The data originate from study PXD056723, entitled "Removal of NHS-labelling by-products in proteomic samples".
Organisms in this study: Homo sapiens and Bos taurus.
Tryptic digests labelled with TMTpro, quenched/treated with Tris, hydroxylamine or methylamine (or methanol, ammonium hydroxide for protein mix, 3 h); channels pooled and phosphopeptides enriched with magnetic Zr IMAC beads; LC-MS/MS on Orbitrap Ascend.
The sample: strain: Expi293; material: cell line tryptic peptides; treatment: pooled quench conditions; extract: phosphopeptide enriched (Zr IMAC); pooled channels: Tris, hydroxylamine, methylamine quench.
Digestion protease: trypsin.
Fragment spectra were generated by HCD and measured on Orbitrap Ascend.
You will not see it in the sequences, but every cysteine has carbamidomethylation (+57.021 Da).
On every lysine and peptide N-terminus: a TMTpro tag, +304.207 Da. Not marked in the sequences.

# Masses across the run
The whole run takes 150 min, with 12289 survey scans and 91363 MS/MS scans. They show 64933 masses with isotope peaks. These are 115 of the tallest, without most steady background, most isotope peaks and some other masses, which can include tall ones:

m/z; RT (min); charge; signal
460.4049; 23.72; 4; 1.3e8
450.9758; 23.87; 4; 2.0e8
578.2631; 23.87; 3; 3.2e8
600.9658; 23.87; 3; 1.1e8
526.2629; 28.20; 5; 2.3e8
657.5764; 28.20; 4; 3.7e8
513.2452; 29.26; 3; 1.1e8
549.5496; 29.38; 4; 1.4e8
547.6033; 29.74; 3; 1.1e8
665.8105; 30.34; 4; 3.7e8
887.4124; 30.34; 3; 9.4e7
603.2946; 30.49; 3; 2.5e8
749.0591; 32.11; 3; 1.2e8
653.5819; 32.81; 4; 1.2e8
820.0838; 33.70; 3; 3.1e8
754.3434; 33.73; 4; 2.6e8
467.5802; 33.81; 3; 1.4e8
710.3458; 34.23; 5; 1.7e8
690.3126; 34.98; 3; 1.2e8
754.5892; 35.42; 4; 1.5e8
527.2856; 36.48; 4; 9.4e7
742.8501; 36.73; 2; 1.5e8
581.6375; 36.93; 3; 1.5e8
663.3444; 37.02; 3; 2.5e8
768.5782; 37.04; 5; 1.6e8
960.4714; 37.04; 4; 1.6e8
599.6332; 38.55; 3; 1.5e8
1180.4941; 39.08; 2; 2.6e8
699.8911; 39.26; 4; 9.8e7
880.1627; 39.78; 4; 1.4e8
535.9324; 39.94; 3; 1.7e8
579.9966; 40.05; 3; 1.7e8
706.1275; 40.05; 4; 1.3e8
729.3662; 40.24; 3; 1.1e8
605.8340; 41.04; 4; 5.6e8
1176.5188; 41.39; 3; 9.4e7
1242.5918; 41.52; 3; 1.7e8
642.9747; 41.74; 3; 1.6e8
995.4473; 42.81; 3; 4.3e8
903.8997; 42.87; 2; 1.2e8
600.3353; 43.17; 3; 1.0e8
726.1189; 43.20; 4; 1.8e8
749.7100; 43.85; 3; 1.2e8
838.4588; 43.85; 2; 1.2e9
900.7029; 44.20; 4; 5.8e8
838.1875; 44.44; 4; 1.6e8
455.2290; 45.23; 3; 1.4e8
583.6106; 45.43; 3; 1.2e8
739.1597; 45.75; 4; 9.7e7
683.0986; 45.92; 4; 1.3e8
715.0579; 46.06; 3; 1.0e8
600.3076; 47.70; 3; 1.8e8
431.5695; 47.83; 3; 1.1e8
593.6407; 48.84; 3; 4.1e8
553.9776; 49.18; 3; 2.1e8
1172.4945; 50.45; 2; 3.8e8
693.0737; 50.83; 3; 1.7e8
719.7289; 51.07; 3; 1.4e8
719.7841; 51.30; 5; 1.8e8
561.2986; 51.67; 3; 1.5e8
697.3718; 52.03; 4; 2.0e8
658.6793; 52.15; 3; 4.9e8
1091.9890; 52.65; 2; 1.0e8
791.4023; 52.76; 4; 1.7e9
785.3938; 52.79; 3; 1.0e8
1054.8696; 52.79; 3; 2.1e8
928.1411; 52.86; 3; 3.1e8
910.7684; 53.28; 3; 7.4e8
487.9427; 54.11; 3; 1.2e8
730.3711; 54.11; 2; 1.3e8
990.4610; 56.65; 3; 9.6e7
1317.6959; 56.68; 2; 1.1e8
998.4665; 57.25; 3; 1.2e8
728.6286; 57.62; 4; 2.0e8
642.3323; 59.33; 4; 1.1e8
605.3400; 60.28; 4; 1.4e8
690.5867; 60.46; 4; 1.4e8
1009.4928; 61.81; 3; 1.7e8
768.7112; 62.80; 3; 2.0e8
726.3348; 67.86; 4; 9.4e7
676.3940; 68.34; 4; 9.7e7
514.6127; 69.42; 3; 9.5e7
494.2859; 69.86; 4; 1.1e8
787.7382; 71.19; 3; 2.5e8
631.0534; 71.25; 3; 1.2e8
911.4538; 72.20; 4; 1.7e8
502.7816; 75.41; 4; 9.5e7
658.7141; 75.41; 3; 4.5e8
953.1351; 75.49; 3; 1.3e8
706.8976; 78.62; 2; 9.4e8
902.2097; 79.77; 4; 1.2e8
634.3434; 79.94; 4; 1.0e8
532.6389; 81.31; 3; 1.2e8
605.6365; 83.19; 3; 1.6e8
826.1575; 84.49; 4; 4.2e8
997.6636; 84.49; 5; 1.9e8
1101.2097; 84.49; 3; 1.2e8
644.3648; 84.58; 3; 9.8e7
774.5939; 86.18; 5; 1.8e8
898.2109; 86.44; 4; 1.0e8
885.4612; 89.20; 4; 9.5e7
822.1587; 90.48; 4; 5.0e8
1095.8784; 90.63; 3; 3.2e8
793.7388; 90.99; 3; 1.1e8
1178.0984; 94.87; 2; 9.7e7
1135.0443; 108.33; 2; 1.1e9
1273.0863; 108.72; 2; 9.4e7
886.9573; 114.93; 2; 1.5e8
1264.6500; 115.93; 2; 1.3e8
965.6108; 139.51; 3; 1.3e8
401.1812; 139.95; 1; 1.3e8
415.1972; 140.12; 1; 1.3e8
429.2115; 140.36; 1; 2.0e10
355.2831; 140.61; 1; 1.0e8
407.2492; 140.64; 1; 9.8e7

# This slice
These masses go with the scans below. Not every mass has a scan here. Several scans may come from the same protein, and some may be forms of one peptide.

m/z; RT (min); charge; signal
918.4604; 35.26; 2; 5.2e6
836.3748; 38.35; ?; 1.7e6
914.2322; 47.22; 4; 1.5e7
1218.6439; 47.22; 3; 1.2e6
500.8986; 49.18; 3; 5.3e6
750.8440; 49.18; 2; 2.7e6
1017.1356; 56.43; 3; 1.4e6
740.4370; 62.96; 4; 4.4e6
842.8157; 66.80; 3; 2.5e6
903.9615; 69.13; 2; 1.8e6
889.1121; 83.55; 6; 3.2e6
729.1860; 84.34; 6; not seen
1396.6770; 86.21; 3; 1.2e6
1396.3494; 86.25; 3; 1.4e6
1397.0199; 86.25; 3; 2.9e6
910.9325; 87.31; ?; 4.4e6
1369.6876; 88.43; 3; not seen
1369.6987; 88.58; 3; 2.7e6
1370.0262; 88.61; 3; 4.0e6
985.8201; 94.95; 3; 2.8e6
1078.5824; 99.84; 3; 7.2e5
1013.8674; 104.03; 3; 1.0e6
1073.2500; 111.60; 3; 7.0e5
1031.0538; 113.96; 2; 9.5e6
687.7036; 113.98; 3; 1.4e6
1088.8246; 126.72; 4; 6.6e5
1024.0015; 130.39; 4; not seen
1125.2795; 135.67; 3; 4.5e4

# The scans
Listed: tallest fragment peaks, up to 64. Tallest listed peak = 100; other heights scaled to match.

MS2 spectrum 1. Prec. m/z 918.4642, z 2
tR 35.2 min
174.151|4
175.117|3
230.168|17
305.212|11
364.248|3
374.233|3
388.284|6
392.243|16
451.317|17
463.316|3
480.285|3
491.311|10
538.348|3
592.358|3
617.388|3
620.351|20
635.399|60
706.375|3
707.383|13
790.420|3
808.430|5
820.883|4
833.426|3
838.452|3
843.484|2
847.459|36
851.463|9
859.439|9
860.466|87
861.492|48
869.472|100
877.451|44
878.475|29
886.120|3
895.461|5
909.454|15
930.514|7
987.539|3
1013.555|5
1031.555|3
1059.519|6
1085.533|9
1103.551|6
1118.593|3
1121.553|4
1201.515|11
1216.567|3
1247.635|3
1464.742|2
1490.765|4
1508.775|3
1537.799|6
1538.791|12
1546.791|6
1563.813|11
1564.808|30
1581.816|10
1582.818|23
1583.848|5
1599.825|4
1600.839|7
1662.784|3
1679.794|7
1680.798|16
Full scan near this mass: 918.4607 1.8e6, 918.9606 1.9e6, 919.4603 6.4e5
Assigned peaks:
- 451.32: y1
- 538.35: y2
- 635.40: y3
- 861.49: y5
- 1216.57: y8
- 392.24: b1
- 491.31: b2
- 620.35: b3
- 707.38: b4
- 808.43: b5
- 1201.52: b8
- 617.39: y3-18
- 843.48: y5-18
- 930.51: y6-98
- 1031.56: y7-98
- 1118.59: y8-98
- 1247.64: y9-98
- 790.42: b5-18
- 877.45: b6-98
- 1103.55: b8-98
- 364.25: a1
- 463.32: a2
- 592.36: a3
- 869.47: parent-98^2+
- 909.45: parent-18^2+
- 305.21: tag ion
Proposed peptide: SVESTS(+79.97)PEPSK [almost certain]
Source protein: Protein SON (SON, P18583)

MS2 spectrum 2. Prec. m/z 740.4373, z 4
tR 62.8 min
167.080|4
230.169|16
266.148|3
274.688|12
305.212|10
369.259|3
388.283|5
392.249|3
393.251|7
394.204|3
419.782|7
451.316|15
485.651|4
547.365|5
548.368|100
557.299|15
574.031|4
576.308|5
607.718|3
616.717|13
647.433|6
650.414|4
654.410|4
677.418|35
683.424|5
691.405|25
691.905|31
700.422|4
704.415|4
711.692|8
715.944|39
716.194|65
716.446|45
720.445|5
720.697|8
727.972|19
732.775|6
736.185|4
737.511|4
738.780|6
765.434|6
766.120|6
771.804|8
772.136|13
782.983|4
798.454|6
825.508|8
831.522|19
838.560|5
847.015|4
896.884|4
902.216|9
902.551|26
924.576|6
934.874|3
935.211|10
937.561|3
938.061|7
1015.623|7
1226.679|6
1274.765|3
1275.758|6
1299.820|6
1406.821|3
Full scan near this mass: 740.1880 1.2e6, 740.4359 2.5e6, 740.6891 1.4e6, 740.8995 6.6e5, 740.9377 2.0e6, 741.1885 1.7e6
Assigned peaks:
- 451.32: y1
- 548.37: y2
- 274.69: y2^2+
- 647.43: y3
- 831.52: y5
- 737.51: b1
- 369.26: b1^2+
- 838.56: b2
- 419.78: b2^2+
- 727.97: b5^2+
- 485.65: b5^3+
- 574.03: b8^3+
- 924.58: b9^2+
- 616.72: b9^3+
- 654.41: b10^3+
- 1406.82: y11-98
- 1015.62: b11-98^2+
- 715.94: parent-98^4+
- 736.19: parent-17^4+
- 266.15: int. PPA
- 394.20: int. PPAQ
- 305.21: tag ion
- 716.19: parent-98^4+ isotope
- 716.45: parent-98^4+ 2nd isotope
Proposed peptide: KTPSKPPAQLS(+79.97)PSVPK [almost certain]
Source protein: DNA repair protein XRCC1 (XRCC1, P18887)

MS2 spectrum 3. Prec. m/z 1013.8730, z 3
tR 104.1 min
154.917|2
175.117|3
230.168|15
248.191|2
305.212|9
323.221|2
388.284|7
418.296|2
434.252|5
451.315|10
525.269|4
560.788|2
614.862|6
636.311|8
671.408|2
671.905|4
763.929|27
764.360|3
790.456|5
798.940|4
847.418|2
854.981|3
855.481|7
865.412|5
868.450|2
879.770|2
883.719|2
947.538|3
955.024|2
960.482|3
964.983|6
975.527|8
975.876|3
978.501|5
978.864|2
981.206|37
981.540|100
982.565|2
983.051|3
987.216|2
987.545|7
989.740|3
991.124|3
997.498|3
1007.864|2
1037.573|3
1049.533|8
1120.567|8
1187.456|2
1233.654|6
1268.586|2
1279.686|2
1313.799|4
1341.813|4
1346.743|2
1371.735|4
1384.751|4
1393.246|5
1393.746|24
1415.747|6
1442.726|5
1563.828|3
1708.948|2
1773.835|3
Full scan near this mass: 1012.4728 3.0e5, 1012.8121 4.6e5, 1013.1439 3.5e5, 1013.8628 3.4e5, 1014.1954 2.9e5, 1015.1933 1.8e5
Assigned peaks:
- 451.32: y1
- 868.45: y6
- 997.50: y7
- 763.93: y9^2+
- 847.42: y10^2+
- 434.25: b1
- 636.31: b3
- 764.36: b4
- 865.41: b5
- 978.50: b6
- 1049.53: b7
- 1120.57: b8
- 1233.65: b9
- 1346.74: b10
- 1708.95: y11-98
- 854.98: y11-98^2+
- 982.57: y14-98^2+
- 960.48: b6-18
- 1415.75: b11-98
- 1037.57: b14-98^2+
- 981.21: parent-98^3+
- 1007.86: parent-18^3+
- 305.21: tag ion
- 981.54: parent-98^3+ isotope
Proposed peptide: ESDQTLAALLS(+79.97)PKESSGGEK [almost certain]
Source protein: Protein SON (SON, P18583)

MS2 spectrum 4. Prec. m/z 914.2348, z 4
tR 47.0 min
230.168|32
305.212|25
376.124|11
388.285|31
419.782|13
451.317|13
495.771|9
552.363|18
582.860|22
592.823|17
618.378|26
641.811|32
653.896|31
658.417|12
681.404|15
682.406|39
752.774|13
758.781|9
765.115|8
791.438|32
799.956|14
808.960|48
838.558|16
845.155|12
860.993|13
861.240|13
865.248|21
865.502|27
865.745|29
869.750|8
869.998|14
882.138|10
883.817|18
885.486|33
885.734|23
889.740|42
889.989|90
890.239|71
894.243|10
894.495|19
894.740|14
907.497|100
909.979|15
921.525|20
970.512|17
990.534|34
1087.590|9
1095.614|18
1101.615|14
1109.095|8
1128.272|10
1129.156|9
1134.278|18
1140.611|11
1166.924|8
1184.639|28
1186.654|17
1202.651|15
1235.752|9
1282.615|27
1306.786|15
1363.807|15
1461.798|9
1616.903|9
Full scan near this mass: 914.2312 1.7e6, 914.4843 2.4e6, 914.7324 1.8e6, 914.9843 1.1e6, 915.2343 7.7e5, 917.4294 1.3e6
Assigned peaks:
- 451.32: y1
- 552.36: y2
- 681.40: y3
- 907.50: y5
- 1282.62: y8
- 641.81: y8^2+
- 838.56: b2
- 419.78: b2^2+
- 582.86: b5^2+
- 1235.75: b6
- 618.38: b6^2+
- 1306.79: b7
- 653.90: b7^2+
- 1363.81: b8
- 682.41: b8^2+
- 1186.65: b14^2+
- 791.44: b14^3+
- 990.53: y6-98
- 495.77: y6-98^2+
- 1087.59: y7-98
- 1184.64: y8-98
- 592.82: y8-98^2+
- 1616.90: b11-98
- 808.96: b11-98^2+
- 889.74: parent-98^4+
- 909.98: parent-17^4+
- 376.12: int. PPT(+79.97)
- 658.42: int. PQK
- 305.21: tag ion
- 889.99: parent-98^4+ isotope
- 890.24: parent-98^4+ 2nd isotope
Proposed peptide: TKPTQAAGPSS(+79.97)PQKPPT(+79.97)PEETK [highly likely]; else TKPTQAAGPS(+79.97)SPQKPPT(+79.97)PEETK [less likely]
Source protein: DNA repair protein XRCC1 (XRCC1, P18887)

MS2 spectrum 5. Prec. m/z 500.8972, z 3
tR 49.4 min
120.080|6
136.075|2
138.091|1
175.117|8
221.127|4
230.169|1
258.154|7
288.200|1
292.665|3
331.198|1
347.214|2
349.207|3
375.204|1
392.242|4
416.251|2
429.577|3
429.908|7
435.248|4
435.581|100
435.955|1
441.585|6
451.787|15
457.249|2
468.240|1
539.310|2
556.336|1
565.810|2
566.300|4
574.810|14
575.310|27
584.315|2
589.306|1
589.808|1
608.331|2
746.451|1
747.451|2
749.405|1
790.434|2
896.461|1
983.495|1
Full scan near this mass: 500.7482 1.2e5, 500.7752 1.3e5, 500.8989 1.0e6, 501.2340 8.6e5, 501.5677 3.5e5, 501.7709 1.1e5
Assigned peaks:
- 175.12: y1
- 258.15: y4^2+
- 392.24: b1
- 539.31: b2
- 584.32: y5-98
- 292.67: y5-98^2+
- 349.21: y6-98^2+
- 608.33: b3-98
- 468.24: parent-98^3+
- 120.08: imm F
Proposed peptide: SFS(+79.97)IS(+79.97)PSRR [highly likely]
Source protein: Protein SON (SON, P18583)

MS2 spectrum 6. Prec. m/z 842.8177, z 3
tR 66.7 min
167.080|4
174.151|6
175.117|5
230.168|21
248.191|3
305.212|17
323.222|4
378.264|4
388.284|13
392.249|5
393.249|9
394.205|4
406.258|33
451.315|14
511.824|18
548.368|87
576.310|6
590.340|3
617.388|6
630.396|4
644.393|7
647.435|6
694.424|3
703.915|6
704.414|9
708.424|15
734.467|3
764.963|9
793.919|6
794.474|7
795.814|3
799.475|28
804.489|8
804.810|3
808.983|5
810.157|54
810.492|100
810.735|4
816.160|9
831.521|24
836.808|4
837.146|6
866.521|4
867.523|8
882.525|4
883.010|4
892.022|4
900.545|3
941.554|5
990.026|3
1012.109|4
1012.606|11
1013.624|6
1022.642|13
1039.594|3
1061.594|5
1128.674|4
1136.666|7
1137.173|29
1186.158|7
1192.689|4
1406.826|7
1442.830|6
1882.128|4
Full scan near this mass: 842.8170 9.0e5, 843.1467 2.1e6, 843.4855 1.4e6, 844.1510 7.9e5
Relative to scan 2, the neutral mass is about 432.29 Da lighter. Shared peaks include scan 2's y1, y2, y3 and y5. Moved by the same mass, divided by the ion's charge: that scan's b5^2+ to 511.82 (b4^2+ here), b9^2+ to 708.42 (b8^2+ here).
Assigned peaks:
- 451.32: y1
- 548.37: y2
- 647.44: y3
- 734.47: y4
- 831.52: y5
- 406.26: b1
- 590.34: b3
- 1022.64: b4
- 511.82: b4^2+
- 644.39: b7^2+
- 708.42: b8^2+
- 764.96: b9^2+
- 900.55: y6-98
- 1013.62: y7-98
- 1406.83: y11-98
- 703.92: y11-98^2+
- 1012.11: y14-98^2+
- 799.48: b10-98^2+
- 378.26: a1
- 810.16: parent-98^3+
- 836.81: parent-18^3+
- 837.15: parent-17^3+
- 394.21: int. PPAQ
- 617.39: int. PSK
- 882.53: int. PSKPPA
- 305.21: tag ion
- 704.41: y11-98^2+ isotope
- 810.49: parent-98^3+ isotope
Proposed peptide: TPSKPPAQLS(+79.97)PSVPK [almost certain]
Source protein: DNA repair protein XRCC1 (XRCC1, P18887)

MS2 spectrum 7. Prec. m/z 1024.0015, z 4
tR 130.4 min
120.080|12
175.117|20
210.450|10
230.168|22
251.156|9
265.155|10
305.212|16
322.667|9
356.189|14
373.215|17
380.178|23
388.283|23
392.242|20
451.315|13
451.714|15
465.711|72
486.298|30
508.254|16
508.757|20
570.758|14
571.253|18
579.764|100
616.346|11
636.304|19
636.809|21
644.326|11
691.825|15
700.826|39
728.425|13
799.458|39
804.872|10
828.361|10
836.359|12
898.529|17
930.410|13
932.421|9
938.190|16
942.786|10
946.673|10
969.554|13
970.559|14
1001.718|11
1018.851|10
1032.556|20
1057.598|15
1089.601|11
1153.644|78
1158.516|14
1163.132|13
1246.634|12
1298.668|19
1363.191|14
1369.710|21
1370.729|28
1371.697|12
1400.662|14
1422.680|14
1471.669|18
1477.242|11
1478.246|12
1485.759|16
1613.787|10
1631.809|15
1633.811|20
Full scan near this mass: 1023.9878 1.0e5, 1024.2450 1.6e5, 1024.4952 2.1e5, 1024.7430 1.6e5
Assigned peaks:
- 175.12: y1
- 373.22: y3
- 486.30: y4
- 728.43: y6
- 799.46: y7
- 898.53: y8
- 969.55: y9
- 1153.64: y11
- 1369.71: y13
- 1631.81: y15
- 1032.56: y16^2+
- 392.24: b1
- 265.16: b2^2+
- 644.33: b3
- 322.67: b3^2+
- 380.18: b4^2+
- 930.41: b6
- 465.71: b6^2+
- 1158.52: b8
- 579.76: b8^2+
- 636.30: b9^2+
- 700.83: b10^2+
- 356.19: y3-17
- 1613.79: y15-18
- 570.76: b8-18^2+
- 571.25: b8-17^2+
- 691.83: b10-18^2+
- 836.36: b13-98^2+
- 120.08: imm F
- 305.21: tag ion
- 636.81: b9^2+ isotope
- 970.56: y9 isotope
Proposed peptide: SHDDGNIDLESDS(+79.97)FLKFDSEPSAVALELPTR [more likely than not]; else SHDDGNIDLES(+79.97)DSFLKFDSEPSAVALELPTR [less likely]
Source protein: Protein SON (SON, P18583)

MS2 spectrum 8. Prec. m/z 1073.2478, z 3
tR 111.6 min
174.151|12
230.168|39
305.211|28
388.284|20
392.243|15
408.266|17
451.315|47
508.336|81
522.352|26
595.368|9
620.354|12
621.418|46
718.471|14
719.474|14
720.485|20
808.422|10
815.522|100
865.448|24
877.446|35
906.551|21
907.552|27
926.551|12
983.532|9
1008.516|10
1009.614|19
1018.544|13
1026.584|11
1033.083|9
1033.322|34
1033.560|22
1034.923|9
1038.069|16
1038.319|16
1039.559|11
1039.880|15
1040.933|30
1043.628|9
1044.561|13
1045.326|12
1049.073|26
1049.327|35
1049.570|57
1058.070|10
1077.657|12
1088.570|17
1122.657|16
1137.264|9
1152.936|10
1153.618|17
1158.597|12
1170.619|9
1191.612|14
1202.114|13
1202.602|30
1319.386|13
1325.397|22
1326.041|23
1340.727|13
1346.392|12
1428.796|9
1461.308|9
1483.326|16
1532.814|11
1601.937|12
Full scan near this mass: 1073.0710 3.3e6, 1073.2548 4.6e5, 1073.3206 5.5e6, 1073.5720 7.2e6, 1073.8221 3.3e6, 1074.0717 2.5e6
Compared with scan 1, the neutral mass is about 1381.81 Da heavier. Shared peaks include scan 1's b1, b3, b5 and y1.
Assigned peaks:
- 451.32: y1
- 522.35: y2
- 621.42: y3
- 718.47: y4
- 815.52: y5
- 408.27: y5^2+
- 1043.63: y7
- 392.24: b1
- 620.35: b3
- 808.42: b5
- 1202.11: b16^2+
- 926.55: y6-18
- 877.45: b6-98
- 305.21: tag ion
Proposed peptide: SVESTS(+79.97)PEPSKIMLVEPPVAK [highly likely]
Source protein: Protein SON (SON, P18583)

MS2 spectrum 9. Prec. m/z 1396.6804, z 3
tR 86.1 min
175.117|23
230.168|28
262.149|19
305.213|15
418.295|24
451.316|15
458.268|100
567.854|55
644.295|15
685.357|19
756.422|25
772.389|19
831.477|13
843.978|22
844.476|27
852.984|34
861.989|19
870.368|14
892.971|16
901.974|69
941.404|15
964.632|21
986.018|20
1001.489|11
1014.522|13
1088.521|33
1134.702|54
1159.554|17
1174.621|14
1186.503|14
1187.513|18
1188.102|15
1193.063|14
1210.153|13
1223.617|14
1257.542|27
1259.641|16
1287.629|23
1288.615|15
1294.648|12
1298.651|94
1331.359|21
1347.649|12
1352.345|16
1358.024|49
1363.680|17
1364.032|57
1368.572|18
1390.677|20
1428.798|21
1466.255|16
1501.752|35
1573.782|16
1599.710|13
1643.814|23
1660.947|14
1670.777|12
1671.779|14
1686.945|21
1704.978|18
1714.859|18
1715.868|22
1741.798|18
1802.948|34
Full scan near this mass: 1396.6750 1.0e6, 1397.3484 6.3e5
Assigned peaks:
- 175.12: y1
- 262.15: y2
- 458.27: y4
- 870.37: y8
- 941.40: y9
- 1186.50: y12
- 1257.54: y13
- 1599.71: y16
- 1670.78: y17
- 1741.80: y18
- 1193.06: y25^2+
- 418.30: b1
- 964.63: b3
- 1428.80: b7
- 1802.95: b11
- 901.97: b11^2+
- 986.02: b13^2+
- 1014.52: b14^2+
- 1188.10: b17^2+
- 1223.62: b18^2+
- 1294.65: b20^2+
- 685.36: y7-98
- 772.39: y8-98
- 1001.49: y11-98
- 1088.52: y12-98
- 1159.55: y13-98
- 1287.63: y14-98
- 1368.57: y14-17
- 1501.75: y16-98
- 1643.81: y18-98
- 1714.86: y19-98
- 1134.70: b5-98
- 567.85: b5-98^2+
- 756.42: b8-18^2+
- 1704.98: b11-98
- 852.98: b11-98^2+
- 892.97: b11-18^2+
- 1174.62: b18-98^2+
- 1210.15: b19-98^2+
- 1363.68: parent-98^3+
- 1390.68: parent-17^3+
- 305.21: tag ion
- 1187.51: y12 isotope
- 1671.78: y17 isotope
- 1715.87: y19-98 isotope
Proposed peptide: INKTS(+79.97)PVTASDPAGPSYAAATLQASSAASSAS(+79.97)PVSR selected as M+1 [highly likely]; else INKTS(+79.97)PVTASDPAGPSYAAATLQASSAASS(+79.97)ASPVSR selected as M+1 [less likely]
Source protein: DNA repair protein XRCC1 (XRCC1, P18887)

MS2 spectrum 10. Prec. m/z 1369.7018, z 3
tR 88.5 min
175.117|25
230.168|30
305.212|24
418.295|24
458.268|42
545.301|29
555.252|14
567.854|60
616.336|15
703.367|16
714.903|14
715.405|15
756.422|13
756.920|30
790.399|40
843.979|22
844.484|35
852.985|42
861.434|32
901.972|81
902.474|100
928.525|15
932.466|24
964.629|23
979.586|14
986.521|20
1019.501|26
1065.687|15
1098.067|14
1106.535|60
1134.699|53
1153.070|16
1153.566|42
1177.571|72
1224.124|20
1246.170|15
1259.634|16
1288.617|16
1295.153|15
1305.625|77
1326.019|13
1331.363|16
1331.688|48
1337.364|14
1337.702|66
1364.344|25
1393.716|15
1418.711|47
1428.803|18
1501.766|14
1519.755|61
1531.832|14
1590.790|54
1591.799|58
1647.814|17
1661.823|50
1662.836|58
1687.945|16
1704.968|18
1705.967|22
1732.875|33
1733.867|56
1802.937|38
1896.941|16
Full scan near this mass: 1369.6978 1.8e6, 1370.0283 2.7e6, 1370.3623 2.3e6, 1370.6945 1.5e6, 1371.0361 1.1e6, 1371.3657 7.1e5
Assigned peaks:
- 175.12: y1
- 458.27: y4
- 545.30: y5
- 616.34: y6
- 703.37: y7
- 790.40: y8
- 861.43: y9
- 932.47: y10
- 1019.50: y11
- 1106.54: y12
- 1177.57: y13
- 1305.63: y14
- 1418.71: y15
- 1519.76: y16
- 1590.79: y17
- 1661.82: y18
- 1732.88: y19
- 1153.07: y25^2+
- 418.30: b1
- 964.63: b3
- 1065.69: b4
- 1428.80: b7
- 714.90: b7^2+
- 1802.94: b11
- 901.97: b11^2+
- 1288.62: y14-17
- 1501.77: y16-18
- 1134.70: b5-98
- 567.85: b5-98^2+
- 756.42: b8-18^2+
- 756.92: b8-17^2+
- 1704.97: b11-98
- 852.99: b11-98^2+
- 1098.07: b16-17^2+
- 305.21: tag ion
- 715.41: b7^2+ isotope
- 902.47: b11^2+ isotope
- 1153.57: y25^2+ isotope
- 1591.80: y17 isotope
- 1662.84: y18 isotope
- 1705.97: b11-98 isotope
- 1733.87: y19 isotope
Proposed peptide: INKTS(+79.97)PVTASDPAGPSYAAATLQASSAASSASPVSR [highly likely]
Source protein: DNA repair protein XRCC1 (XRCC1, P18887)

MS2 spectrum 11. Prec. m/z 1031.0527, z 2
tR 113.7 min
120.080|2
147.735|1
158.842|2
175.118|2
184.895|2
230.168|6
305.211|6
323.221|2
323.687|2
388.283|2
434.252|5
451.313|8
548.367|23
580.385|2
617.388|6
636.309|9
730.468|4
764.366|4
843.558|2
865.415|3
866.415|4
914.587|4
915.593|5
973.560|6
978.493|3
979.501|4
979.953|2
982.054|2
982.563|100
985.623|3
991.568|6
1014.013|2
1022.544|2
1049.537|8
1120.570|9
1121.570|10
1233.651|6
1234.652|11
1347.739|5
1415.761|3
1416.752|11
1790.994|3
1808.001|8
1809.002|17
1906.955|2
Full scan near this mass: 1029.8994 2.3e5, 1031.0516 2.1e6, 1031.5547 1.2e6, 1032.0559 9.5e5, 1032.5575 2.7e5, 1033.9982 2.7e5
Relative to scan 3, the neutral mass is about 978.51 Da lighter. Shared peaks include scan 3's b3, b4, b5, b6, b7, b8, b9 and y1.
Assigned peaks:
- 451.31: y1
- 548.37: y2
- 434.25: b1
- 636.31: b3
- 764.37: b4
- 865.42: b5
- 978.49: b6
- 1049.54: b7
- 1120.57: b8
- 1233.65: b9
- 617.39: y3-98
- 730.47: y4-98
- 843.56: y5-98
- 914.59: y6-98
- 985.62: y7-98
- 1415.76: b11-98
- 982.05: parent-98^2+
- 1022.54: parent-17^2+
- 305.21: tag ion
- 866.42: b5 isotope
- 915.59: y6-98 isotope
- 1121.57: b8 isotope
Proposed peptide: ESDQTLAALLS(+79.97)PK [almost certain]
Source protein: Protein SON (SON, P18583)

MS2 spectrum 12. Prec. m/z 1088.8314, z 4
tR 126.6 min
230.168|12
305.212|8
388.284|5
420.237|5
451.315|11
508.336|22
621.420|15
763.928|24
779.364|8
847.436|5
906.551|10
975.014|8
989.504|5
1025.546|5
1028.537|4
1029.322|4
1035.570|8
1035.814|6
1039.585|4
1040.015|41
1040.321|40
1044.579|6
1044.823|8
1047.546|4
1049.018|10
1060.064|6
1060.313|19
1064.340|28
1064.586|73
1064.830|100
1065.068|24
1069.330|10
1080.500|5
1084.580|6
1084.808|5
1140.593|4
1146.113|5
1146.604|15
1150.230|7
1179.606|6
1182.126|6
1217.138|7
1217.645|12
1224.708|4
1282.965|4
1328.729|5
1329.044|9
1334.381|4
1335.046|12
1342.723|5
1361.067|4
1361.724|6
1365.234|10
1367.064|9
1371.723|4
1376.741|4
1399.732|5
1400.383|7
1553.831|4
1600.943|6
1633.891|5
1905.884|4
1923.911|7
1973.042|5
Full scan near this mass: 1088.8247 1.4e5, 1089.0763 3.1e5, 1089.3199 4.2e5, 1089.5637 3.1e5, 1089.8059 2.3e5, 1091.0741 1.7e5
Relative to scan 3, this peptide measures about 1312.70 Da heavier. Recurring here: that scan's y1, y9^2+ and y10^2+.
Assigned peaks:
- 451.32: y1
- 763.93: y9^2+
- 847.44: y10^2+
- 1633.89: y22^2+
- 420.24: b1
- 779.36: b4
- 989.50: b6
- 975.01: b12^2+
- 1146.11: b15^2+
- 1217.14: b17^2+
- 1973.04: y13-18
- 1064.34: parent-98^4+
- 1084.58: parent-17^4+
- 305.21: tag ion
- 1064.59: parent-98^4+ isotope
- 1064.83: parent-98^4+ 2nd isotope
- 1217.65: b17^2+ isotope
Proposed peptide: DTEEPLPVKESDQTLAALLS(+79.97)PKESSGGEK [highly likely]
Source protein: Protein SON (SON, P18583)

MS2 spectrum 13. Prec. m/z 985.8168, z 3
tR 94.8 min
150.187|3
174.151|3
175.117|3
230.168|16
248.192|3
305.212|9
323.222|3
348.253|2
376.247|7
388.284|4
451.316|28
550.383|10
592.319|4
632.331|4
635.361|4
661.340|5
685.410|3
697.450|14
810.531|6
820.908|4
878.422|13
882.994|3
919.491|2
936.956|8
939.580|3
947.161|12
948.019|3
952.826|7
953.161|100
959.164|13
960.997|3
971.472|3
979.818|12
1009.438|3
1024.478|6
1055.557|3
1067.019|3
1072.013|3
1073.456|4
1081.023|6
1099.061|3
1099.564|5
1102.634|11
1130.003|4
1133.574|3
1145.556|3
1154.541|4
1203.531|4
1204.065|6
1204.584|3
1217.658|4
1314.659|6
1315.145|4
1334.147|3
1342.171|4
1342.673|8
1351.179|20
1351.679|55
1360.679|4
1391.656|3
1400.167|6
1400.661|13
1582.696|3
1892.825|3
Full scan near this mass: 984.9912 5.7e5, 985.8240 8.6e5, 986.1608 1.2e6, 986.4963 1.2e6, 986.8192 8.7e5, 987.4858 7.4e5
Assigned peaks:
- 451.32: y1
- 550.38: y2
- 697.45: y3
- 810.53: y4
- 939.58: y5
- 1102.63: y6
- 1217.66: y7
- 882.99: y9^2+
- 1055.56: y12^2+
- 1099.06: y13^2+
- 376.25: b1
- 592.32: b3
- 1073.46: b13^2+
- 1130.00: b14^2+
- 1203.53: b15^2+
- 1314.66: y8-18
- 1133.57: y14-98^2+
- 661.34: b4-98
- 820.91: b10-98^2+
- 878.42: b11-98^2+
- 1024.48: b13-98^2+
- 1081.02: b14-98^2+
- 1154.54: b15-98^2+
- 1204.07: b16-98^2+
- 348.25: a1
- 953.16: parent-98^3+
- 979.82: parent-18^3+
- 305.21: tag ion
- 1099.56: y13^2+ isotope
Proposed peptide: ASES(+79.97)SSEEKDDYEIFVK [more likely than not]; else ASESS(+79.97)SEEKDDYEIFVK [less likely]
Source protein: Protein SON (SON, P18583)

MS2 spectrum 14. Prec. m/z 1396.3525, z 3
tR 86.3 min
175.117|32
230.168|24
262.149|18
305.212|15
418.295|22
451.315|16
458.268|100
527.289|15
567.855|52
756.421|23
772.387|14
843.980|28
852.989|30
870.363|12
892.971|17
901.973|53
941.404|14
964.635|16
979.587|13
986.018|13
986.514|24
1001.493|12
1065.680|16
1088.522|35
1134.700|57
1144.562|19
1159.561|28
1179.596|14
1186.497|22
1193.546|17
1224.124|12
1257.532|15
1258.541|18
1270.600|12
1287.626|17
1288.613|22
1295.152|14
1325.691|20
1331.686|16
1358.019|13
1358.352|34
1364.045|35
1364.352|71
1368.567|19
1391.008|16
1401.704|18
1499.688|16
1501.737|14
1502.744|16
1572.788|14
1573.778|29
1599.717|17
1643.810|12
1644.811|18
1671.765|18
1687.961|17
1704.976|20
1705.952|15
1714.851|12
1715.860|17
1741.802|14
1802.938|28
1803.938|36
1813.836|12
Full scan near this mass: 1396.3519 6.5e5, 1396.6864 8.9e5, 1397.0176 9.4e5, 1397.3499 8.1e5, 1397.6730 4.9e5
Against scan 10, the neutral mass is about 79.95 Da heavier. Recurring here: scan 10's b1, b3, b4, b11, b11^2+, y1 and y4. Moved by the same mass: scan 10's y8 to 870.36, y9 to 941.40, y12 to 1186.50, y13 to 1257.53, y16 to 1599.72.
Assigned peaks:
- 175.12: y1
- 262.15: y2
- 458.27: y4
- 870.36: y8
- 941.40: y9
- 1186.50: y12
- 1257.53: y13
- 1599.72: y16
- 1741.80: y18
- 418.30: b1
- 964.64: b3
- 1065.68: b4
- 1802.94: b11
- 901.97: b11^2+
- 986.02: b13^2+
- 527.29: y5-98
- 772.39: y8-98
- 1001.49: y11-98
- 1088.52: y12-98
- 1159.56: y13-98
- 1287.63: y14-98
- 1368.57: y14-17
- 1501.74: y16-98
- 1572.79: y17-98
- 1643.81: y18-98
- 1714.85: y19-98
- 1134.70: b5-98
- 567.86: b5-98^2+
- 756.42: b8-18^2+
- 1704.98: b11-98
- 852.99: b11-98^2+
- 892.97: b11-18^2+
- 1179.60: b17-17^2+
- 305.21: tag ion
- 986.51: b13^2+ isotope
- 1258.54: y13 isotope
- 1502.74: y16-98 isotope
- 1644.81: y18-98 isotope
- 1715.86: y19-98 isotope
- 1803.94: b11 isotope
Proposed peptide: INKTS(+79.97)PVTASDPAGPSYAAATLQASSAASSAS(+79.97)PVSR [highly likely]
Source protein: DNA repair protein XRCC1 (XRCC1, P18887)

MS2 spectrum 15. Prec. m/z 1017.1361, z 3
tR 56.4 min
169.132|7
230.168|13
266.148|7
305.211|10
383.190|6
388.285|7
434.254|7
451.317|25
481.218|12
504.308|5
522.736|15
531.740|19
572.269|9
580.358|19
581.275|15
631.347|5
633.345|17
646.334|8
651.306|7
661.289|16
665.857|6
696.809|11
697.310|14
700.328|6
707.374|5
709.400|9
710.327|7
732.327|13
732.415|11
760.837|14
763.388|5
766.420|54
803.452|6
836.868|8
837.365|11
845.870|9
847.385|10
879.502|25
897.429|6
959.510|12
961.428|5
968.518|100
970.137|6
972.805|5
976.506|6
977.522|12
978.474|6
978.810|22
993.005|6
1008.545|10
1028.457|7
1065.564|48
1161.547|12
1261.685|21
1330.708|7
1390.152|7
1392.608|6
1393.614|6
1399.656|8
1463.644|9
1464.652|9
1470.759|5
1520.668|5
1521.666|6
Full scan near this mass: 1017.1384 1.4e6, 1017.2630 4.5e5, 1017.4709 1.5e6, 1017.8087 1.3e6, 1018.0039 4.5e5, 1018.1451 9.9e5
Assigned peaks:
- 451.32: y1
- 580.36: y2
- 709.40: y3
- 766.42: y4
- 879.50: y5
- 1008.55: y6
- 1065.56: y7
- 1261.69: y9
- 631.35: y9^2+
- 434.25: b1
- 710.33: b3
- 847.39: b4
- 961.43: b5
- 481.22: b5^2+
- 531.74: b6^2+
- 1161.55: b7
- 581.28: b7^2+
- 661.29: b8^2+
- 1392.61: b9
- 696.81: b9^2+
- 1463.64: b10
- 732.33: b10^2+
- 1520.67: b11
- 760.84: b11^2+
- 1330.71: y10-98
- 665.86: y10-98^2+
- 646.33: b3-64
- 897.43: b5-64
- 522.74: b6-18^2+
- 572.27: b7-18^2+
- 1399.66: b10-64
- 845.87: b13-98^2+
- 383.19: int. PVGE
- 305.21: tag ion
- 697.31: b9^2+ isotope
- 1393.61: b9 isotope
- 1464.65: b10 isotope
- 1521.67: b11 isotope
Proposed peptide: EM(+15.99)EHNTVCAAGTS(+79.97)PVGEIGEEK [almost certain]
Source protein: Protein SON (SON, P18583)

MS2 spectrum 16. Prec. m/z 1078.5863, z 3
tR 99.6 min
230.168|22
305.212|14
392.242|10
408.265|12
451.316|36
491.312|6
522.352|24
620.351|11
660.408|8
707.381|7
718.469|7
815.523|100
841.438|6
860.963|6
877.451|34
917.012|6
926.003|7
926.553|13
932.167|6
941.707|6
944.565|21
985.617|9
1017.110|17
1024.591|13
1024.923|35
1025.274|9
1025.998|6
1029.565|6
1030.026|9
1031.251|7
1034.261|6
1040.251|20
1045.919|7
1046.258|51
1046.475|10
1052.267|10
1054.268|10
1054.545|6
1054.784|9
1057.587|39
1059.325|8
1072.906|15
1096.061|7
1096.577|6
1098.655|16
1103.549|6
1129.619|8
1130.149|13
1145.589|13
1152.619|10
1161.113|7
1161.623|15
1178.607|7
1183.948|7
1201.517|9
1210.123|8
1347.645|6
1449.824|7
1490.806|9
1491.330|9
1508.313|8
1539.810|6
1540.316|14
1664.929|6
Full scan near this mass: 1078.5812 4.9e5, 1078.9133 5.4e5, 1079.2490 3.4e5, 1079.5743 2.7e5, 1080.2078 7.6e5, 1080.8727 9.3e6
Against scan 8, this peptide measures about 16.02 Da heavier. Recurring here: that scan's b1, b3, y1, y2, y4, y5 and y5^2+.
Assigned peaks:
- 451.32: y1
- 522.35: y2
- 718.47: y4
- 815.52: y5
- 408.27: y5^2+
- 944.57: y6
- 1017.11: y13^2+
- 1130.15: y15^2+
- 392.24: b1
- 491.31: b2
- 620.35: b3
- 707.38: b4
- 1201.52: b8
- 1096.06: b14^2+
- 1145.59: b15^2+
- 926.55: y6-18
- 877.45: b6-98
- 1103.55: b8-98
- 917.01: b12-98^2+
- 1161.11: b16-98^2+
- 1045.92: parent-98^3+
- 1072.91: parent-17^3+
- 305.21: tag ion
- 1161.62: b16-98^2+ isotope
Proposed peptide: SVESTS(+79.97)PEPSKIM(+15.99)LVEPPVAK [highly likely]; else SVEST(+79.97)SPEPSKIM(+15.99)LVEPPVAK [less likely]
Source protein: Protein SON (SON, P18583)

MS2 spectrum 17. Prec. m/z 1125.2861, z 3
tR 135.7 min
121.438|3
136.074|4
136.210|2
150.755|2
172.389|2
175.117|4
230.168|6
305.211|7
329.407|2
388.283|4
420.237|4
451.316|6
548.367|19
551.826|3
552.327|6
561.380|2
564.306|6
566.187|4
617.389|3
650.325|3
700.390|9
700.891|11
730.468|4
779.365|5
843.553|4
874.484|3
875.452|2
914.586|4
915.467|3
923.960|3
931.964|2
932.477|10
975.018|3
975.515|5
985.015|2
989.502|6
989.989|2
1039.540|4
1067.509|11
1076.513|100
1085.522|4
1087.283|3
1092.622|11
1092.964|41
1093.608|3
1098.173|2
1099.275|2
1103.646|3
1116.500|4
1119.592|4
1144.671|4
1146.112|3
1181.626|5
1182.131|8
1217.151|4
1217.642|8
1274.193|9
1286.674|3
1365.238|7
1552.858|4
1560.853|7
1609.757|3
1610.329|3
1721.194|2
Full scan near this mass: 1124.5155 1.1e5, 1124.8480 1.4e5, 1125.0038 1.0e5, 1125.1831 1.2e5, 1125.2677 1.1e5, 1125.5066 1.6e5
Against scan 12, this peptide measures about 978.46 Da lighter. Shared peaks include that scan's b1, b4, b6, b12^2+, b15^2+, b17^2+ and y1.
Assigned peaks:
- 451.32: y1
- 548.37: y2
- 420.24: b1
- 650.33: b3
- 779.37: b4
- 989.50: b6
- 975.02: b12^2+
- 1146.11: b15^2+
- 1181.63: b16^2+
- 1217.15: b17^2+
- 617.39: y3-98
- 730.47: y4-98
- 843.55: y5-98
- 914.59: y6-98
- 1092.62: parent-98^3+
- 1119.59: parent-17^3+
- 305.21: tag ion
- 975.52: b12^2+ isotope
- 1092.96: parent-98^3+ isotope
- 1182.13: b16^2+ isotope
- 1217.64: b17^2+ isotope
Proposed peptide: DTEEPLPVKESDQTLAALLS(+79.97)PK [highly likely]
Source protein: Protein SON (SON, P18583)

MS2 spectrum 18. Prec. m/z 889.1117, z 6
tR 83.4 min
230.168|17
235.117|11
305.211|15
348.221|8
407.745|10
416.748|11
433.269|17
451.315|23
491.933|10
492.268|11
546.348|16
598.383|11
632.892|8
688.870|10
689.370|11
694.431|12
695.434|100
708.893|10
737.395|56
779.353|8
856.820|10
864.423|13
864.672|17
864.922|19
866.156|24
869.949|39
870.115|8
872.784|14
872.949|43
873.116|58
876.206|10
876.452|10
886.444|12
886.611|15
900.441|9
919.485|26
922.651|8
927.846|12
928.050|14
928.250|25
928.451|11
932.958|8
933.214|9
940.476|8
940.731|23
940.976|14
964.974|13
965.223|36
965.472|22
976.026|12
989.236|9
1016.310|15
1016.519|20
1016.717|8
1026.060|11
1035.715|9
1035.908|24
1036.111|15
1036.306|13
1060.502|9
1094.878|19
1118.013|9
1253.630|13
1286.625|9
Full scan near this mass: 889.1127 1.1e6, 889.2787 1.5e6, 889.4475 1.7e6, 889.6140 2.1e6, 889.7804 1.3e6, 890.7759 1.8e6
Assigned peaks:
- 451.32: y1
- 598.38: y2
- 695.43: y3
- 348.22: y3^2+
- 416.75: y4^2+
- 688.87: y8^2+
- 737.40: y9^2+
- 491.93: y9^3+
- 433.27: b1
- 546.35: b2
- 632.89: b6^2+
- 869.95: b10^2+
- 919.49: b11^2+
- 976.03: b12^2+
- 866.16: b15^3+
- 872.78: parent-98^6+
- 779.35: int. PPFYHH
- 305.21: tag ion
- 492.27: y9^3+ isotope
- 689.37: y8^2+ isotope
- 872.95: parent-98^6+ isotope
- 873.12: parent-98^6+ 2nd isotope
Proposed peptide: QIAQSKEDDDVIVNKPHVS(+79.97)DEEEEEPPFYHHPFK [highly likely]; else QIAQSKEDDDVIVNKPHVSDEEEEEPPFY(+79.97)HHPFK [less likely]
Source protein: Protein SON (SON, P18583)

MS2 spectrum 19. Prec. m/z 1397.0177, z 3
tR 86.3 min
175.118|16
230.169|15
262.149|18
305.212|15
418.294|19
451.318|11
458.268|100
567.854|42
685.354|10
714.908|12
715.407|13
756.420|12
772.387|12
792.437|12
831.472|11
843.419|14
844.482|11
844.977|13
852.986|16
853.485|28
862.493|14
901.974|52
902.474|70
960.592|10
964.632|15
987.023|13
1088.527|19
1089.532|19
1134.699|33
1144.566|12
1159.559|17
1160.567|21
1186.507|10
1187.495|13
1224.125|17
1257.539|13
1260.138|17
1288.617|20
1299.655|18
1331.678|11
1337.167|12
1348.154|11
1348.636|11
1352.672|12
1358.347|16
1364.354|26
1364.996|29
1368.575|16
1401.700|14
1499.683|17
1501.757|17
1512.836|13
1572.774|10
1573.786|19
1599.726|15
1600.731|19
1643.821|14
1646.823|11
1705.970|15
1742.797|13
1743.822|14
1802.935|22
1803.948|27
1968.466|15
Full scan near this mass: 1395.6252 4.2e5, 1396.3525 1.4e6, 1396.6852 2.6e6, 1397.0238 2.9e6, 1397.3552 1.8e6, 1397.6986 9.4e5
Assigned peaks:
- 175.12: y1
- 262.15: y2
- 458.27: y4
- 1186.51: y12
- 1257.54: y13
- 1599.73: y16
- 418.29: b1
- 964.63: b3
- 714.91: b7^2+
- 1802.94: b11
- 901.97: b11^2+
- 1401.70: b22^2+
- 685.35: y7-98
- 772.39: y8-98
- 843.42: y9-98
- 1088.53: y12-98
- 1159.56: y13-98
- 1368.58: y14-17
- 1501.76: y16-98
- 1572.77: y17-98
- 1643.82: y18-98
- 1134.70: b5-98
- 567.85: b5-98^2+
- 1512.84: b8-17
- 756.42: b8-18^2+
- 792.44: b9-17^2+
- 852.99: b11-98^2+
- 305.21: tag ion
- 715.41: b7^2+ isotope
- 853.49: b11-98^2+ isotope
- 902.47: b11^2+ isotope
- 1089.53: y12-98 isotope
- 1160.57: y13-98 isotope
- 1573.79: y17-98 isotope
- 1600.73: y16 isotope
- 1803.95: b11 isotope
Proposed peptide: INKTS(+79.97)PVTASDPAGPSYAAATLQASSAASSAS(+79.97)PVSR selected as M+2 [more likely than not]; else INKTS(+79.97)PVTASDPAGPSYAAATLQASSAASS(+79.97)ASPVSR selected as M+2 [less likely]
Source protein: DNA repair protein XRCC1 (XRCC1, P18887)

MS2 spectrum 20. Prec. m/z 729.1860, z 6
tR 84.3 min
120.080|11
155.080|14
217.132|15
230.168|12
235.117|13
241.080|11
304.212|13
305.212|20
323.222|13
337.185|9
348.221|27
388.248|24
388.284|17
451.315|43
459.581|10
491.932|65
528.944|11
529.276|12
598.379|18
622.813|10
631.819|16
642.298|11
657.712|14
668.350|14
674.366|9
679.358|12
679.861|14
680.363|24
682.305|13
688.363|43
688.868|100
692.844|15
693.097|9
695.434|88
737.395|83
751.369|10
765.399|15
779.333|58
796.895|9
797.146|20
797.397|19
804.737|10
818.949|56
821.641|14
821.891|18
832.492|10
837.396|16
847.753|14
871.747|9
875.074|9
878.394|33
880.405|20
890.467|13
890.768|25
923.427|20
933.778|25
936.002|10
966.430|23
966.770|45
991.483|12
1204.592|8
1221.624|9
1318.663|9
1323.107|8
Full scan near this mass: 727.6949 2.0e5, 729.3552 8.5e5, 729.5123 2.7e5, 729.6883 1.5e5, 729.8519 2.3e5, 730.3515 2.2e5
Relative to scan 18, the neutral mass is about 959.55 Da lighter. Recurring here: that scan's y1, y2, y3, y3^2+, y8^2+, y9^2+ and y9^3+.
Assigned peaks:
- 451.32: y1
- 598.38: y2
- 695.43: y3
- 348.22: y3^2+
- 832.49: y4
- 688.87: y8^2+
- 459.58: y8^3+
- 737.40: y9^2+
- 491.93: y9^3+
- 779.33: b4
- 878.39: b5
- 991.48: b6
- 1204.59: b8
- 818.95: b9^2+
- 936.00: b11^2+
- 751.37: b14^3+
- 837.40: b16^3+
- 880.41: b17^3+
- 923.43: b18^3+
- 966.43: b19^3+
- 680.36: y8-17^2+
- 235.12: int. PH
- 642.30: int. PPFYH
- 682.31: int. PFYHH
- 120.08: imm F
- 305.21: tag ion
- 966.77: b19^3+ isotope
Proposed peptide: EDDDVIVNKPHVS(+79.97)DEEEEEPPFYHHPFK [almost certain]
Source protein: Protein SON (SON, P18583)

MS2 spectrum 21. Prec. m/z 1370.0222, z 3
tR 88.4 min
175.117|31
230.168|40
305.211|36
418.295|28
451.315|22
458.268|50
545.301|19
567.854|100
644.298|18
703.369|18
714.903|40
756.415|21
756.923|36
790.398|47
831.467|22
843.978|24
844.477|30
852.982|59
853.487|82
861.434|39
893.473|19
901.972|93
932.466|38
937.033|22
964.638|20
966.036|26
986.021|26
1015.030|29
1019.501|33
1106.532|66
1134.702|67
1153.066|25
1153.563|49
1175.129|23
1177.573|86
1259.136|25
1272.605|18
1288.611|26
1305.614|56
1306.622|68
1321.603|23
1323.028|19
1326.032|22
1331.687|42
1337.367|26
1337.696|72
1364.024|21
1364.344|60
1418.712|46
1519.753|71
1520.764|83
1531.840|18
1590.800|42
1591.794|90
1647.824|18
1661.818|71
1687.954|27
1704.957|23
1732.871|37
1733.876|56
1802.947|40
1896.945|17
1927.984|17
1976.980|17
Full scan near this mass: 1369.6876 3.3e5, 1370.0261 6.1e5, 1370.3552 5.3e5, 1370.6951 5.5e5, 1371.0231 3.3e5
Assigned peaks:
- 175.12: y1
- 458.27: y4
- 545.30: y5
- 703.37: y7
- 790.40: y8
- 861.43: y9
- 932.47: y10
- 1019.50: y11
- 1106.53: y12
- 1177.57: y13
- 1305.61: y14
- 1418.71: y15
- 1519.75: y16
- 1590.80: y17
- 1661.82: y18
- 1732.87: y19
- 1153.07: y25^2+
- 418.30: b1
- 964.64: b3
- 714.90: b7^2+
- 1802.95: b11
- 901.97: b11^2+
- 986.02: b13^2+
- 1259.14: b19^2+
- 1288.61: y14-17
- 1134.70: b5-98
- 567.85: b5-98^2+
- 756.42: b8-18^2+
- 756.92: b8-17^2+
- 1704.96: b11-98
- 852.98: b11-98^2+
- 893.47: b11-17^2+
- 937.03: b13-98^2+
- 1364.02: parent-17^3+
- 305.21: tag ion
- 853.49: b11-98^2+ isotope
- 1153.56: y25^2+ isotope
- 1306.62: y14 isotope
- 1520.76: y16 isotope
- 1591.79: y17 isotope
- 1733.88: y19 isotope
Proposed peptide: INKTS(+79.97)PVTASDPAGPSYAAATLQASSAASSASPVSR selected as M+1 [highly likely]; else INKT(+79.97)SPVTASDPAGPSYAAATLQASSAASSASPVSR selected as M+1 [less likely]
Source protein: DNA repair protein XRCC1 (XRCC1, P18887)

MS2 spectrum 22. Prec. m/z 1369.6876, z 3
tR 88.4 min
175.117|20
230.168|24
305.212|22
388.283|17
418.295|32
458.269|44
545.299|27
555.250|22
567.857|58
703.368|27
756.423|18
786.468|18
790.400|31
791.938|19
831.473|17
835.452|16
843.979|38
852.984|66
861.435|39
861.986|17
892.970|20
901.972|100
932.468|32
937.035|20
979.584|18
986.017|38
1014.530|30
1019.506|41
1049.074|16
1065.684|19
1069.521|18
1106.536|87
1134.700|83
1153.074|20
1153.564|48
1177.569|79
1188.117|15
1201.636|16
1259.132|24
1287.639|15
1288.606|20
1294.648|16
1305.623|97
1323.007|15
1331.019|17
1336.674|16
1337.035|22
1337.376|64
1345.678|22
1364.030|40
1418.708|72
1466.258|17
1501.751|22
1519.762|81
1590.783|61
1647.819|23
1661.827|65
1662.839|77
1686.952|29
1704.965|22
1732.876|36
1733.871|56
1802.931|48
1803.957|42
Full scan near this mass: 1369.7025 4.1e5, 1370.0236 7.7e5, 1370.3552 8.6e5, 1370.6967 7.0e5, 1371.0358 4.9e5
The same precursor as scan 10 and at about the same time. Recurring here: scan 10's y13, y14, y15, y16, y17, y18, y19 and y25^2+.
Assigned peaks:
- 175.12: y1
- 458.27: y4
- 545.30: y5
- 703.37: y7
- 790.40: y8
- 861.44: y9
- 932.47: y10
- 1019.51: y11
- 1106.54: y12
- 1177.57: y13
- 1305.62: y14
- 1418.71: y15
- 1519.76: y16
- 1590.78: y17
- 1661.83: y18
- 1732.88: y19
- 1153.07: y25^2+
- 418.30: b1
- 1065.68: b4
- 1802.93: b11
- 901.97: b11^2+
- 986.02: b13^2+
- 1014.53: b14^2+
- 1188.12: b17^2+
- 1259.13: b19^2+
- 1294.65: b20^2+
- 1288.61: y14-17
- 1501.75: y16-18
- 1134.70: b5-98
- 567.86: b5-98^2+
- 756.42: b8-18^2+
- 791.94: b9-18^2+
- 835.45: b10-18^2+
- 1704.97: b11-98
- 852.98: b11-98^2+
- 892.97: b11-18^2+
- 937.04: b13-98^2+
- 1336.67: b21-17^2+
- 1337.04: parent-98^3+
- 1364.03: parent-17^3+
- 305.21: tag ion
- 1337.38: parent-98^3+ isotope
- 1662.84: y18 isotope
- 1733.87: y19 isotope
Proposed peptide: INKTS(+79.97)PVTASDPAGPSYAAATLQASSAASSASPVSR [highly likely]
Source protein: DNA repair protein XRCC1 (XRCC1, P18887)

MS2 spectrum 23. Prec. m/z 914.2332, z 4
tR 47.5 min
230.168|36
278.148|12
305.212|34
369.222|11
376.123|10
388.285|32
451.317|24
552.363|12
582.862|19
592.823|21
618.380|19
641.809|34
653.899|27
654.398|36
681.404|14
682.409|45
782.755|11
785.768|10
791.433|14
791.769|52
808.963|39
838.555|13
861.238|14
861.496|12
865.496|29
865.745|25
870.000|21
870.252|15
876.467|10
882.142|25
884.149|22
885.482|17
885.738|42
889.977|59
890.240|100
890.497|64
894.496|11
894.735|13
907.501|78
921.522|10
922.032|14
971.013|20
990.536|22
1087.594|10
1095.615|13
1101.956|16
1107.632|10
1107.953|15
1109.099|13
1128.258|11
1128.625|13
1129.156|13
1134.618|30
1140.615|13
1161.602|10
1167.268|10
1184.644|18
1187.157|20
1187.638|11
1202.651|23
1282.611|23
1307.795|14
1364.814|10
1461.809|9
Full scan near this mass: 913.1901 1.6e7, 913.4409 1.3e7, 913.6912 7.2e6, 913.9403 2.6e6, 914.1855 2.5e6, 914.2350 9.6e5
The same precursor as scan 4 and at about the same time. Recurring here: scan 4's b8^2+, b14^3+, y1, y2, y3, y5, y8 and y8^2+.
Assigned peaks:
- 451.32: y1
- 552.36: y2
- 681.40: y3
- 907.50: y5
- 1282.61: y8
- 641.81: y8^2+
- 838.56: b2
- 582.86: b5^2+
- 618.38: b6^2+
- 653.90: b7^2+
- 682.41: b8^2+
- 791.43: b14^3+
- 990.54: y6-98
- 1087.59: y7-98
- 1184.64: y8-98
- 592.82: y8-98^2+
- 808.96: b11-98^2+
- 921.52: b13-98^2+
- 376.12: int. PPT(+79.97)
- 305.21: tag ion
- 654.40: b7^2+ isotope
- 922.03: b13-98^2+ isotope
Proposed peptide: TKPTQAAGPSS(+79.97)PQKPPT(+79.97)PEETK [highly likely]; else TKPTQAAGPS(+79.97)SPQKPPT(+79.97)PEETK [less likely]
Source protein: DNA repair protein XRCC1 (XRCC1, P18887)

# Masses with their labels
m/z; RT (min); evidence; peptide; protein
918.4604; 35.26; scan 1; SVESTS(+79.97)PEPSK; SON
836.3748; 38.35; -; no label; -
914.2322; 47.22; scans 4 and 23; TKPTQAAGPSS(+79.97)PQKPPT(+79.97)PEETK (site uncertain); XRCC1
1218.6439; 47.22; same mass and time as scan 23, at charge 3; TKPTQAAGPSS(+79.97)PQKPPT(+79.97)PEETK (site uncertain); XRCC1
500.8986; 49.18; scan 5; SFS(+79.97)IS(+79.97)PSRR; SON
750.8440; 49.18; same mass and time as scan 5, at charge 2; SFS(+79.97)IS(+79.97)PSRR; SON
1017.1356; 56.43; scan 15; EM(+15.99)EHNTVCAAGTS(+79.97)PVGEIGEEK; SON
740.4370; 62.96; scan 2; KTPSKPPAQLS(+79.97)PSVPK; XRCC1
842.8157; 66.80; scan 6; TPSKPPAQLS(+79.97)PSVPK; XRCC1
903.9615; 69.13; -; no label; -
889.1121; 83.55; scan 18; QIAQSKEDDDVIVNKPHVS(+79.97)DEEEEEPPFYHHPFK (site uncertain); SON
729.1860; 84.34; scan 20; EDDDVIVNKPHVS(+79.97)DEEEEEPPFYHHPFK; SON
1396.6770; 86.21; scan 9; INKTS(+79.97)PVTASDPAGPSYAAATLQASSAASSAS(+79.97)PVSR selected as M+1 (site uncertain); XRCC1
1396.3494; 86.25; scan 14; INKTS(+79.97)PVTASDPAGPSYAAATLQASSAASSAS(+79.97)PVSR; XRCC1
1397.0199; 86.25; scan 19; INKTS(+79.97)PVTASDPAGPSYAAATLQASSAASSAS(+79.97)PVSR selected as M+2 (site uncertain); XRCC1
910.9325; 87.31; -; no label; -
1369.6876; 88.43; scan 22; INKTS(+79.97)PVTASDPAGPSYAAATLQASSAASSASPVSR; XRCC1
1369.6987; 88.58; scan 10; INKTS(+79.97)PVTASDPAGPSYAAATLQASSAASSASPVSR; XRCC1
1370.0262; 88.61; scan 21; INKTS(+79.97)PVTASDPAGPSYAAATLQASSAASSASPVSR selected as M+1 (site uncertain); XRCC1
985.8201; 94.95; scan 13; ASES(+79.97)SSEEKDDYEIFVK (site uncertain); SON
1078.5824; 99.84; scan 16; SVESTS(+79.97)PEPSKIM(+15.99)LVEPPVAK (site uncertain); SON
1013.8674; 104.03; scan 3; ESDQTLAALLS(+79.97)PKESSGGEK; SON
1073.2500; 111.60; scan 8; SVESTS(+79.97)PEPSKIMLVEPPVAK; SON
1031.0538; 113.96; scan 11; ESDQTLAALLS(+79.97)PK; SON
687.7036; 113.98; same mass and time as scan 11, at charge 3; ESDQTLAALLS(+79.97)PK; SON
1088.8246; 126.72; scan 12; DTEEPLPVKESDQTLAALLS(+79.97)PKESSGGEK; SON
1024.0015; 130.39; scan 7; SHDDGNIDLESDS(+79.97)FLKFDSEPSAVALELPTR (site uncertain); SON
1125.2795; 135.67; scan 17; DTEEPLPVKESDQTLAALLS(+79.97)PK; SON

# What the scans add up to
- Scans 1, 3, 5, 7, 8, 11, 12, 13, 15, 16, 17, 18 and 20: 12 peptides of Protein SON (SON, P18583). These scans cover residues 142-172, 278-298, 1544-1565, 1678-1706, 1779-1795, 1948-1956 and 2111-2144 of its 2426 residues.
- Scans 2, 4, 6, 9, 10, 14, 19, 21, 22 and 23: 4 peptides of DNA repair protein XRCC1 (XRCC1, P18887). These scans cover residues 195-230, 256-271 and 437-458 of its 633 residues.